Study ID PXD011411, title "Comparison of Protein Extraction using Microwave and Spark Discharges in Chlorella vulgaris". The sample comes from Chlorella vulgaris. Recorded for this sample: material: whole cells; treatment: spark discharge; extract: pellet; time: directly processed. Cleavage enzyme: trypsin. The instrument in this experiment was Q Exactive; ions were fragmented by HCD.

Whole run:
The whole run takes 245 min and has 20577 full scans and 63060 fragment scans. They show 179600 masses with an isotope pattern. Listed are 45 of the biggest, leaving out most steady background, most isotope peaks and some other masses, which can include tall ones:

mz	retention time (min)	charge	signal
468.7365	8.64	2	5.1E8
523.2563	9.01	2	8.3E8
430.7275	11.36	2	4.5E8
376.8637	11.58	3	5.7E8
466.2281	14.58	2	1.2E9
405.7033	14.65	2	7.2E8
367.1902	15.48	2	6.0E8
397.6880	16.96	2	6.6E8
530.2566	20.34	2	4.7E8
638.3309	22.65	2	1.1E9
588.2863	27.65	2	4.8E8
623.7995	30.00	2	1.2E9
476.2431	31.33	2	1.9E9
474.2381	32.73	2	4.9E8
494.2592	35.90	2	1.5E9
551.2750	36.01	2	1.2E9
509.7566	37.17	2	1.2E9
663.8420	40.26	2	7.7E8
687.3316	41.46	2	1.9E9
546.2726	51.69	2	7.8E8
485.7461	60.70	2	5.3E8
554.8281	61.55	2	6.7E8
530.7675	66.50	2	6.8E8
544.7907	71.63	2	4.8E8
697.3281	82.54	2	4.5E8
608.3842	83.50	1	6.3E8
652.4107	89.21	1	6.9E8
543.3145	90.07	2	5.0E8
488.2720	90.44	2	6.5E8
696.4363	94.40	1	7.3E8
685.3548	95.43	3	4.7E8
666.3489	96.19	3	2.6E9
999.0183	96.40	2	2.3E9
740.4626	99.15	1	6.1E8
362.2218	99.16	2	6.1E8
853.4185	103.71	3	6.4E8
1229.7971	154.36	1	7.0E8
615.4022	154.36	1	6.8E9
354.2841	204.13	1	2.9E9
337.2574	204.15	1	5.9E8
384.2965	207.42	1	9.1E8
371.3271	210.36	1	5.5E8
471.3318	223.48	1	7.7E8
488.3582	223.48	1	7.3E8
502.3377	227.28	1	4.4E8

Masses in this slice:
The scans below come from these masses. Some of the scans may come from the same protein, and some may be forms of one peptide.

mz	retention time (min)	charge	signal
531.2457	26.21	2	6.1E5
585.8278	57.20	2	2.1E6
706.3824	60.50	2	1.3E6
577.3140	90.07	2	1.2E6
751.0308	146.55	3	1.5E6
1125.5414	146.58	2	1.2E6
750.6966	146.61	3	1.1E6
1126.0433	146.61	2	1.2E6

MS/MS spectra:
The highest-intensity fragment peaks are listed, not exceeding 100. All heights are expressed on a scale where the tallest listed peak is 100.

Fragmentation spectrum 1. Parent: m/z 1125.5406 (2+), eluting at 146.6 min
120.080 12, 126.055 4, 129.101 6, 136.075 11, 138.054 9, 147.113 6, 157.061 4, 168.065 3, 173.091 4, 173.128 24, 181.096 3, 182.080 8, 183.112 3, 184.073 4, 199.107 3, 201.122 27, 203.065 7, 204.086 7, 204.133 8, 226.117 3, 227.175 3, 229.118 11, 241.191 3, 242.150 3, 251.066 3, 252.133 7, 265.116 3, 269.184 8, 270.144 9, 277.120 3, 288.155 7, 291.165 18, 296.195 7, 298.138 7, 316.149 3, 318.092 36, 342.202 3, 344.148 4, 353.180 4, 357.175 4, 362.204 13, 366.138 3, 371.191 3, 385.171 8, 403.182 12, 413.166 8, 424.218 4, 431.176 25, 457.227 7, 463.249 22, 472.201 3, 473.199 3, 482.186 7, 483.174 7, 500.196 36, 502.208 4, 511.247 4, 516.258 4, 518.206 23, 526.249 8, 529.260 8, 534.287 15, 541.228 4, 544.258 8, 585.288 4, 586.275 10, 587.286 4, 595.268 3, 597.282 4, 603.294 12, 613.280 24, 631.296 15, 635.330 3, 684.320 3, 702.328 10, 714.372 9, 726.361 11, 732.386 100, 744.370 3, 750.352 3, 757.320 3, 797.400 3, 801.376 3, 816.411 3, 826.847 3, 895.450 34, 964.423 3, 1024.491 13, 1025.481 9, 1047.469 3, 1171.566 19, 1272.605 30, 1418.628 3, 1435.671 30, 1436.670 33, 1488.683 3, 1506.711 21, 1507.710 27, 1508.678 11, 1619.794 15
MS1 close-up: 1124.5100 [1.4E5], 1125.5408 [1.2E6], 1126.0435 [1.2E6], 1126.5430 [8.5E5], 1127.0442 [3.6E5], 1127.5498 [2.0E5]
Best hit: SLSDDILAYTFEYPTATASGK, probability 99%
From: PsbP C-terminal domain-containing protein (D9Q98_009025, A0A9D4YTH4)
Peaks accounted for:
- 120.080: imm F
- 129.101: y1-H2O
- 136.075: imm Y
- 147.113: y1
- 173.091: int(TA)
- 173.128: a2
- 181.096: int(PT-H2O)
- 183.112: b2-H2O
- 199.107: int(PT)
- 201.122: b2
- 203.065: int(SD)
- 204.133: y2
- 227.175: int(IL)
- 229.118: int(DI)
- 265.116: int(YT)
- 270.144: b3-H2O
- 288.155: b3
- 291.165: y3
- 298.138: int(LSD-H2O)
- 316.149: int(LSD)
- 318.092: int(SDD)
- 342.202: int(DIL)
- 362.204: y4
- 371.191: int(PTAT)
- 385.171: b4-H2O
- 403.182: b4
- 431.176: int(LSDD)
- 457.227: int(DDIL)
- 463.249: y5
- 500.196: b5-H2O
- 518.206: b5
- 529.260: int(PTATAS)
- 534.287: y6
- 541.228: int(YTFE)
- 586.275: y11²⁺
- 603.294: a6
- 613.280: b6-H2O
- 631.296: b6
- 635.330: y7
- 714.372: y8-H2O
- 726.361: b7-H2O
- 732.386: y8
- 744.370: b7
- 797.400: b8-H2O
- 895.450: y9
- 1024.491: y10
- 1025.481: y19²⁺
- 1171.566: y11
- 1272.605: y12
- 1418.628: y13-NH3
- 1435.671: y13
- 1436.670: y13 isotope
- 1488.683: y14-H2O
- 1506.711: y14
- 1507.710: y14 isotope
- 1619.794: y15

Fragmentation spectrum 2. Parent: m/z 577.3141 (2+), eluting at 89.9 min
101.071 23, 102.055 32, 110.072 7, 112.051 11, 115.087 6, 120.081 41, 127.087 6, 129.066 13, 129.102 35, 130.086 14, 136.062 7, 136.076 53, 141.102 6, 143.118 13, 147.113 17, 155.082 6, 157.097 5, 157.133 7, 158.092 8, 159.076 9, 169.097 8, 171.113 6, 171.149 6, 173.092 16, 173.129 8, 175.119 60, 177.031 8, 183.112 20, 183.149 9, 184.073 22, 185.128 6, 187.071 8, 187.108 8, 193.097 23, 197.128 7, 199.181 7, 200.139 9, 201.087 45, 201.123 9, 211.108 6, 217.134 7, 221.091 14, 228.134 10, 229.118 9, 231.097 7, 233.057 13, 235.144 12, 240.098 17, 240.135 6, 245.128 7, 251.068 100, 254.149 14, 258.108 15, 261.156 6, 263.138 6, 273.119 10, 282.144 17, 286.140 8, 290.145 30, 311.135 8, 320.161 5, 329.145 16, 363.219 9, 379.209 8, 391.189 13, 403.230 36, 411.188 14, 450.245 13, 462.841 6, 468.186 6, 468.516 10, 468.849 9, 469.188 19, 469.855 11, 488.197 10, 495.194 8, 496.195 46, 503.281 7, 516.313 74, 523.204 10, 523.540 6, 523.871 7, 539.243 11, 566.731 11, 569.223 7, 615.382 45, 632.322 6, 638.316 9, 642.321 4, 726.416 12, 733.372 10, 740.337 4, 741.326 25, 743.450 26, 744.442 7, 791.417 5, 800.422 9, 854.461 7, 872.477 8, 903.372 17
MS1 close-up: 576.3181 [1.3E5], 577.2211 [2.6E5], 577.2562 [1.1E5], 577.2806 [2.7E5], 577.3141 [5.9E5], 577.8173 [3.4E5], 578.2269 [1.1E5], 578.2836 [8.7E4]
Best hit: (pyro)-QVAEQVLIDR, probability 99%
From: PsbP C-terminal domain-containing protein (D9Q98_009025, A0A9D4YTH4)
Peaks accounted for:
- 101.071: imm Q
- 102.055: imm E
- 158.092: y1-NH3
- 175.119: y1
- 183.112: a2
- 193.097: b2-H2O
- 211.108: b2
- 254.149: a3
- 273.119: y2-NH3
- 282.144: b3
- 290.145: y2
- 311.135: int(AEQ-H2O)
- 329.145: int(AEQ)
- 363.219: y6-H2O²⁺
- 403.230: y3
- 411.188: b4
- 516.313: y4
- 539.243: b5
- 615.382: y5
- 638.316: b6
- 726.416: y6-NH3
- 872.477: y7

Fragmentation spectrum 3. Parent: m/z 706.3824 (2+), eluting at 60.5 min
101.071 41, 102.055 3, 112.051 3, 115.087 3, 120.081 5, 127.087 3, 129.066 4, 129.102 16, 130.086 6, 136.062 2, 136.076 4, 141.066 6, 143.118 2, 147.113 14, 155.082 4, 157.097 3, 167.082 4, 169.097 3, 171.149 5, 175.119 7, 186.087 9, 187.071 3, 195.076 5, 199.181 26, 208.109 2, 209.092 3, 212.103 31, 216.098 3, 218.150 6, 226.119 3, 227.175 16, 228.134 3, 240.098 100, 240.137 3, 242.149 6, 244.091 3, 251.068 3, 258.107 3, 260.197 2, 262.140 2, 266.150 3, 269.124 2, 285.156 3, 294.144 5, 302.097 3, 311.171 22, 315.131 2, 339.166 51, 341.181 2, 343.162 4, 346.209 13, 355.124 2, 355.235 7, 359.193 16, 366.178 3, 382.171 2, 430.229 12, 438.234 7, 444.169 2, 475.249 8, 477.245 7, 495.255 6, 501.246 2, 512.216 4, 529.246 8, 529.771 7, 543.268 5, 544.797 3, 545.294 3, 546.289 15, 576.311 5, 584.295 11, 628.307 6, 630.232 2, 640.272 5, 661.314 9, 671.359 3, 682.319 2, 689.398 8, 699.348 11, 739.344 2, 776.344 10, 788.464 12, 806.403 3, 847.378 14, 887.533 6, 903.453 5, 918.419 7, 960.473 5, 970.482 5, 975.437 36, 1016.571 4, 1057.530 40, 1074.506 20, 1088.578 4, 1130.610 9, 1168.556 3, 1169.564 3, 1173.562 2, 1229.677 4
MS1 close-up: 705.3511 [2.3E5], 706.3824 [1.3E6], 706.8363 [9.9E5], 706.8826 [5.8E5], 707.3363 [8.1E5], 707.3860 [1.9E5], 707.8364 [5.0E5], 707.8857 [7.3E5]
Best hit: LLQPGPNYVAPDK, probability 99%
From: PsbP C-terminal domain-containing protein (D9Q98_009025, A0A9D4YTH4)
Peaks accounted for:
- 101.071: imm Q
- 129.102: y1-H2O
- 130.086: y1-NH3
- 136.076: imm Y
- 147.113: y1
- 199.181: a2
- 227.175: b2
- 262.140: y2
- 269.124: int(GPN)
- 341.181: y3-H2O
- 355.235: b3
- 359.193: y3
- 366.178: int(PGPN)
- 430.229: y4
- 584.295: y11-H2O²⁺
- 628.307: int(PGPNYV)
- 806.403: y7
- 903.453: y8
- 960.473: y9
- 1057.530: y10
- 1168.556: y11-NH3
- 1169.564: y11-NH3 isotope

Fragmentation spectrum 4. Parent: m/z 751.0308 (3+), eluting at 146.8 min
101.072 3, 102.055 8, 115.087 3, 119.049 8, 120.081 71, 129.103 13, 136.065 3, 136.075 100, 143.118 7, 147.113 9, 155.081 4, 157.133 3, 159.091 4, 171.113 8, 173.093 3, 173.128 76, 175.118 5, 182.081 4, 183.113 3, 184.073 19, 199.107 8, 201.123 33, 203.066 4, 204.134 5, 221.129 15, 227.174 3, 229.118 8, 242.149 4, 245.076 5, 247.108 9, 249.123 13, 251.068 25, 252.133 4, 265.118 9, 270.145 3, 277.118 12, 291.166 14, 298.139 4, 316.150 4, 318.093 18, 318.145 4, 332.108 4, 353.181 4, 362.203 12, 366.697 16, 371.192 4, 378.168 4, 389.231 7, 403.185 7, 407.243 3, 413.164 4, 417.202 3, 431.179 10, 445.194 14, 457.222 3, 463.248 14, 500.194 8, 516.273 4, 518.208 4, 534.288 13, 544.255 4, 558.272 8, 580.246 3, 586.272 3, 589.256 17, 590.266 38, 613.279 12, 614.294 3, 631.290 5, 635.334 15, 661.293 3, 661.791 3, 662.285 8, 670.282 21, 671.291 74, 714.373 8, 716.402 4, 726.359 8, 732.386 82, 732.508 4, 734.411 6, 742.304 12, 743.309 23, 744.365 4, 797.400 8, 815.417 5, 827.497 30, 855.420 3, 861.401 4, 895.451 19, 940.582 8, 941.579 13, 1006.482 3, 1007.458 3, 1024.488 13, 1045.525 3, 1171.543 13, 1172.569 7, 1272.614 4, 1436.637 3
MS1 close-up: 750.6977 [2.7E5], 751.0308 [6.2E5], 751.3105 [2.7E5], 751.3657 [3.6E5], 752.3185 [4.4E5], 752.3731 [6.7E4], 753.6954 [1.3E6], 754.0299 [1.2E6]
Best hit: SLSDDILAYTFEYPTATASGK with an M+1 precursor, probability 99%
From: PsbP C-terminal domain-containing protein (D9Q98_009025, A0A9D4YTH4)
Peaks accounted for:
- 102.055: imm E
- 120.081: imm F
- 129.103: y1-H2O
- 136.075: imm Y
- 147.113: y1
- 171.113: int(PT-CO)
- 173.093: y4-NH3²⁺
- 173.128: a2
- 183.113: b2-H2O
- 199.107: int(PT)
- 201.123: b2
- 203.066: int(SD)
- 204.134: y2
- 221.129: int(TF-CO)
- 227.174: int(IL)
- 229.118: int(DI)
- 247.108: int(YT-H2O)
- 249.123: int(TF)
- 265.118: int(YT)
- 270.145: b3-H2O
- 277.118: int(FE)
- 291.166: y3
- 298.139: int(LSD-H2O)
- 316.150: int(LSD)
- 318.093: int(SDD)
- 362.203: y4
- 366.697: y8²⁺
- 371.192: int(PTAT)
- 378.168: int(TFE)
- 403.185: b4
- 431.179: int(LSDD)
- 463.248: y5
- 500.194: b5-H2O
- 516.273: y6-H2O
- 518.208: b5
- 534.288: y6
- 613.279: b6-H2O
- 631.290: b6
- 635.334: y7
- 714.373: y8-H2O
- 726.359: b7-H2O
- 732.386: y8
- 744.365: b7
- 797.400: b8-H2O
- 815.417: b8
- 895.451: y9
- 1006.482: y10-H2O
- 1007.458: y10-NH3
- 1024.488: y10
- 1171.543: y11
- 1272.614: y12

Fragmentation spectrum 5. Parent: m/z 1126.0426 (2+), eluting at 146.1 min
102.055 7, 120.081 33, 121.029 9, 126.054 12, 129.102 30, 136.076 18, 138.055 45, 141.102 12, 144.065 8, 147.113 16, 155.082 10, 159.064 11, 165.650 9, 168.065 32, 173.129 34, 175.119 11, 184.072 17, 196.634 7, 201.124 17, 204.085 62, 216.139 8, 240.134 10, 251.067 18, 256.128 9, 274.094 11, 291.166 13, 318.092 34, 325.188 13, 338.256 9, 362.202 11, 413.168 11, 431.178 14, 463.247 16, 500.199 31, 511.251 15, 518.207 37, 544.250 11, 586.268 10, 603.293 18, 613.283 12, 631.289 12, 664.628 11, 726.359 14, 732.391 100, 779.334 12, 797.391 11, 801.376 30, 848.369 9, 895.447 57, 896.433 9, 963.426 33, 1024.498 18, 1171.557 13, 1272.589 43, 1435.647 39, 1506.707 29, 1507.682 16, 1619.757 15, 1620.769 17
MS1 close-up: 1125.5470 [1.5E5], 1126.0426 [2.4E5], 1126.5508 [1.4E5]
Best hit: SLSDDILAYTFEYPTATASGK with an M+1 precursor, probability 99%
From: PsbP C-terminal domain-containing protein (D9Q98_009025, A0A9D4YTH4)
Peaks accounted for:
- 102.055: imm E
- 120.081: imm F
- 129.102: y1-H2O
- 136.076: imm Y
- 147.113: y1
- 173.129: a2
- 201.124: b2
- 291.166: y3
- 318.092: int(SDD)
- 362.202: y4
- 431.178: int(LSDD)
- 463.247: y5
- 500.199: b5-H2O
- 518.207: b5
- 603.293: a6
- 613.283: b6-H2O
- 631.289: b6
- 726.359: b7-H2O
- 732.391: y8
- 797.391: b8-H2O
- 895.447: y9
- 1024.498: y10
- 1171.557: y11
- 1272.589: y12
- 1435.647: y13
- 1506.707: y14

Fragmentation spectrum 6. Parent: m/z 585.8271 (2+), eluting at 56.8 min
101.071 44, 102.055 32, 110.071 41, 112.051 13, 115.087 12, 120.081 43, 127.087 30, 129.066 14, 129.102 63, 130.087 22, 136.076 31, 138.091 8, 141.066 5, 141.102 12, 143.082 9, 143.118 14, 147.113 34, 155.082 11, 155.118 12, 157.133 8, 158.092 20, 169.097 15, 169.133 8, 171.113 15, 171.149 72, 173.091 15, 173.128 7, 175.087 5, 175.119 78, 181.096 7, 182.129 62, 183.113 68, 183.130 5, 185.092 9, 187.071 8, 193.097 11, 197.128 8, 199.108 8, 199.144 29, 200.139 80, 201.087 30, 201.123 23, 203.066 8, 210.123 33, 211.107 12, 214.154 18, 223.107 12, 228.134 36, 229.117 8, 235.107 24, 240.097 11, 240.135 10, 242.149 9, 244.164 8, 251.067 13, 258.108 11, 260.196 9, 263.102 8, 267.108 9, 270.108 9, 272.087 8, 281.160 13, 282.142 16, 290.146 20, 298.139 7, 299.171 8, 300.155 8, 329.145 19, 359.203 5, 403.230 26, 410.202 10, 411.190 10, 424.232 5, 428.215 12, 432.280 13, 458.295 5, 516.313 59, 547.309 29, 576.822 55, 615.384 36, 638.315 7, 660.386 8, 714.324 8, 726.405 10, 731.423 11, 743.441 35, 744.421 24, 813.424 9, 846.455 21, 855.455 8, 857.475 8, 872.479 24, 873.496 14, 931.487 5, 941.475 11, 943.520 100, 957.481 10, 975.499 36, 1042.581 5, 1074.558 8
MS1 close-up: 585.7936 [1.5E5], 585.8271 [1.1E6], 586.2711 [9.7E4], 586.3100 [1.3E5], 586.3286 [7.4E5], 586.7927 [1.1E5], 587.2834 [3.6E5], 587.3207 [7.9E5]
Relative to scan 2, the neutral mass is about 17.03 Da heavier. Recurring here: that scan's y1, y2, y3, y4, y5 and y7. Shifted by that mass: that scan's b2 to 228.134, b3 to 299.171, b4 to 428.215.
Best hit: QVAEQVLIDR, probability 99%
From: PsbP C-terminal domain-containing protein (D9Q98_009025, A0A9D4YTH4)
Peaks accounted for:
- 101.071: a1
- 102.055: imm E
- 158.092: y1-NH3
- 175.119: y1
- 200.139: a2
- 210.123: b2-H2O
- 211.107: b2-NH3
- 228.134: b2
- 281.160: b3-H2O
- 282.142: b3-NH3
- 290.146: y2
- 299.171: b3
- 300.155: int(VAE)
- 329.145: int(AEQ)
- 403.230: y3
- 410.202: b4-H2O
- 411.190: b4-NH3
- 428.215: b4
- 516.313: y4
- 576.822: p-H2O²⁺
- 615.384: y5
- 638.315: b6-NH3
- 743.441: y6
- 855.455: y7-NH3
- 872.479: y7
- 943.520: y8
- 1042.581: y9

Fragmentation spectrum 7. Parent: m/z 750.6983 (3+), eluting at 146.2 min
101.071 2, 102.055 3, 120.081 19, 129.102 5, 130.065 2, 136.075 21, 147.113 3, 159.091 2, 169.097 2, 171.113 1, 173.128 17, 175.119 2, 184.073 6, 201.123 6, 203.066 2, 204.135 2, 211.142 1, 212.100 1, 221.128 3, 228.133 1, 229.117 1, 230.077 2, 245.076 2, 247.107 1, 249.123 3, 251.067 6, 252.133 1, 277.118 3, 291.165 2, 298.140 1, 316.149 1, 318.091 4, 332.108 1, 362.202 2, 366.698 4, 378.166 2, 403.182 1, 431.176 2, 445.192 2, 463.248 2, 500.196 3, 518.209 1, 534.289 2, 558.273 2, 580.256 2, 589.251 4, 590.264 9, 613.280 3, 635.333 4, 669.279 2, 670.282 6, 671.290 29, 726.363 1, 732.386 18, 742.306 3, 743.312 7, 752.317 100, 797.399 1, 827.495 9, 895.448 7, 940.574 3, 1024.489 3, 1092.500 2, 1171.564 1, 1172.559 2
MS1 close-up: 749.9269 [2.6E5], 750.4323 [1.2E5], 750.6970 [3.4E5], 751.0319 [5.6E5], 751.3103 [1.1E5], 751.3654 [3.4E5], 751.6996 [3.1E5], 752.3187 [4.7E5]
The same neutral mass as scan 1, at another charge and at about the same time. The peaks in common include that scan's y4, y5, y6, y7, y8, y9, y10 and y11.
Best hit: SLSDDILAYTFEYPTATASGK, probability 98%
From: PsbP C-terminal domain-containing protein (D9Q98_009025, A0A9D4YTH4)
Peaks accounted for:
- 102.055: imm E
- 120.081: imm F
- 129.102: y1-H2O
- 136.075: imm Y
- 147.113: y1
- 173.128: a2
- 201.123: b2
- 204.135: y2
- 291.165: y3
- 298.140: int(LSD-H2O)
- 316.149: int(LSD)
- 318.091: int(SDD)
- 362.202: y4
- 366.698: y8²⁺
- 378.166: int(TFE)
- 403.182: b4
- 431.176: int(LSDD)
- 463.248: y5
- 500.196: b5-H2O
- 518.209: b5
- 534.289: y6
- 613.280: b6-H2O
- 635.333: y7
- 726.363: b7-H2O
- 732.386: y8
- 797.399: b8-H2O
- 895.448: y9
- 1024.489: y10
- 1171.564: y11

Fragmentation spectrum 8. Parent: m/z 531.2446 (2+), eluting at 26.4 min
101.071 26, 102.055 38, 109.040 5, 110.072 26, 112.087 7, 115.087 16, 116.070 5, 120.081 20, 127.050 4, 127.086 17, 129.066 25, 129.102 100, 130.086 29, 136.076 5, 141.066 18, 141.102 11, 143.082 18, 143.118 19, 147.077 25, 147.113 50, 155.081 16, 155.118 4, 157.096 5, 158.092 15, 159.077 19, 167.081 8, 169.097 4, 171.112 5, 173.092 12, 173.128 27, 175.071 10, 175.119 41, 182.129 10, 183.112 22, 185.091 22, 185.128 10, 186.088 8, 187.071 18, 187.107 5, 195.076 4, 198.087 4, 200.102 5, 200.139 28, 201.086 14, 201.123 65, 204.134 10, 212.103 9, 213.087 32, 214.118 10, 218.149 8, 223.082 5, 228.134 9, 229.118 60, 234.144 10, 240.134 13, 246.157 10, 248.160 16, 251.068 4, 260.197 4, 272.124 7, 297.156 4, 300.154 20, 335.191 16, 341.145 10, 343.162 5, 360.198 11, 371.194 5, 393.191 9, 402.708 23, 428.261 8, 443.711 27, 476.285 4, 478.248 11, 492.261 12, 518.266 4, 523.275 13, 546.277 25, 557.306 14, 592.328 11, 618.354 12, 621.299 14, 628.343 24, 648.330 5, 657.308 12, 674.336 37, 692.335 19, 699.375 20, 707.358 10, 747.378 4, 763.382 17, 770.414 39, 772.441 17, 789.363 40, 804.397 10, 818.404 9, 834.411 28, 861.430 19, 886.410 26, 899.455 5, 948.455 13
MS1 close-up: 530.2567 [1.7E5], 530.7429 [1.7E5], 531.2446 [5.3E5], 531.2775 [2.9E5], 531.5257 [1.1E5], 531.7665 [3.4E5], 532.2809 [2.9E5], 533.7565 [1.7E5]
Best hit: SSPDQWNAR with an M+1 precursor, probability 99%
From: PsbP C-terminal domain-containing protein (D9Q98_009025, A0A9D4YTH4)
Peaks accounted for:
- 101.071: imm Q
- 112.087: imm R-NH3
- 147.077: a2
- 158.092: y1-NH3
- 175.071: b2
- 175.119: y1
- 246.157: y2
- 272.124: b3
- 360.198: y3
- 443.711: y7²⁺
- 546.277: y4
- 657.308: y5-NH3
- 674.336: y5
- 789.363: y6
- 886.410: y7

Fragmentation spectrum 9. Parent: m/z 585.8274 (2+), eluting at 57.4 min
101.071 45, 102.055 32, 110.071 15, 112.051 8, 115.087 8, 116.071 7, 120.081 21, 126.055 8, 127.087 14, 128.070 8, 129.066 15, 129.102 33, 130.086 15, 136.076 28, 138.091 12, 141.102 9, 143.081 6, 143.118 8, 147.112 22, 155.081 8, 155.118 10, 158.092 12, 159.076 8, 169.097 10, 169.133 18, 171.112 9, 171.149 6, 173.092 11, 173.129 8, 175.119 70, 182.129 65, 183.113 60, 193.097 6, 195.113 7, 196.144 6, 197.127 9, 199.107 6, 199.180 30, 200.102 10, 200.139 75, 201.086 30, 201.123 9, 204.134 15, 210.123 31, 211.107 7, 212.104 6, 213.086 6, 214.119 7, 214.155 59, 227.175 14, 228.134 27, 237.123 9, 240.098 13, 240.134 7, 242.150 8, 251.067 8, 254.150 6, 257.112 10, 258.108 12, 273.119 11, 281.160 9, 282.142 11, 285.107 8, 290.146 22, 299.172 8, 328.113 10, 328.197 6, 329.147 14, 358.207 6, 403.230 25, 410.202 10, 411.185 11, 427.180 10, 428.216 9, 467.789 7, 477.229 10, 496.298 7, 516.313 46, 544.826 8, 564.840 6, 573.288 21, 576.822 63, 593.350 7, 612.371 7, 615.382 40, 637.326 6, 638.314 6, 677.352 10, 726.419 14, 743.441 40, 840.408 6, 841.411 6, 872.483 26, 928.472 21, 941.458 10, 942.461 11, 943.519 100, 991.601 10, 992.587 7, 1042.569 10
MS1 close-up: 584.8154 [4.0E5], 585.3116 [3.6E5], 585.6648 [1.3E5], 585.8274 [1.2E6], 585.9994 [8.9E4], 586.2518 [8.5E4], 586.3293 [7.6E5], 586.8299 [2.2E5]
The same precursor as scan 6. Shared peaks include that scan's y1, y2, y3, y4, y5, y6, y7 and y8.
Best hit: QVAEQVLIDR, probability 99%
From: PsbP C-terminal domain-containing protein (D9Q98_009025, A0A9D4YTH4)
Peaks accounted for:
- 101.071: a1
- 102.055: imm E
- 143.118: int(VA-CO)
- 158.092: y1-NH3
- 171.112: int(VA)
- 173.092: int(AE-CO)
- 175.119: y1
- 199.180: int(LI-CO)
- 200.139: a2
- 201.086: int(AE)
- 210.123: b2-H2O
- 211.107: b2-NH3
- 227.175: int(LI)
- 228.134: b2
- 240.098: int(EQ-H2O)
- 258.108: int(EQ)
- 273.119: y2-NH3
- 281.160: b3-H2O
- 282.142: b3-NH3
- 290.146: y2
- 299.172: b3
- 329.147: int(AEQ)
- 403.230: y3
- 410.202: b4-H2O
- 411.185: b4-NH3
- 428.216: b4
- 516.313: y4
- 576.822: p-H2O²⁺
- 615.382: y5
- 637.326: b6-H2O
- 638.314: b6-NH3
- 726.419: y6-NH3
- 743.441: y6
- 872.483: y7
- 943.519: y8

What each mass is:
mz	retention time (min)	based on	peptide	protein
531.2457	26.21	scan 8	SSPDQWNAR with an M+1 precursor	PsbP C-terminal domain-containing protein (A0A9D4YTH4)
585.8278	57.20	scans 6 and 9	QVAEQVLIDR	PsbP C-terminal domain-containing protein (A0A9D4YTH4)
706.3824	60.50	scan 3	LLQPGPNYVAPDK	PsbP C-terminal domain-containing protein (A0A9D4YTH4)
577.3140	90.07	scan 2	(pyro)-QVAEQVLIDR	PsbP C-terminal domain-containing protein (A0A9D4YTH4)
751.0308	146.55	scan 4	SLSDDILAYTFEYPTATASGK with an M+1 precursor	PsbP C-terminal domain-containing protein (A0A9D4YTH4)
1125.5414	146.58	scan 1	SLSDDILAYTFEYPTATASGK	PsbP C-terminal domain-containing protein (A0A9D4YTH4)
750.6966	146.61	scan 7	SLSDDILAYTFEYPTATASGK	PsbP C-terminal domain-containing protein (A0A9D4YTH4)
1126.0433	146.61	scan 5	SLSDDILAYTFEYPTATASGK with an M+1 precursor	PsbP C-terminal domain-containing protein (A0A9D4YTH4)

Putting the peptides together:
- Scans 1, 2, 3, 4, 5, 6, 7, 8 and 9: 4 peptides of PsbP C-terminal domain-containing protein (D9Q98_009025, A0A9D4YTH4). These scans cover residues 54-74, 128-146 and 244-256 of its 262 residues.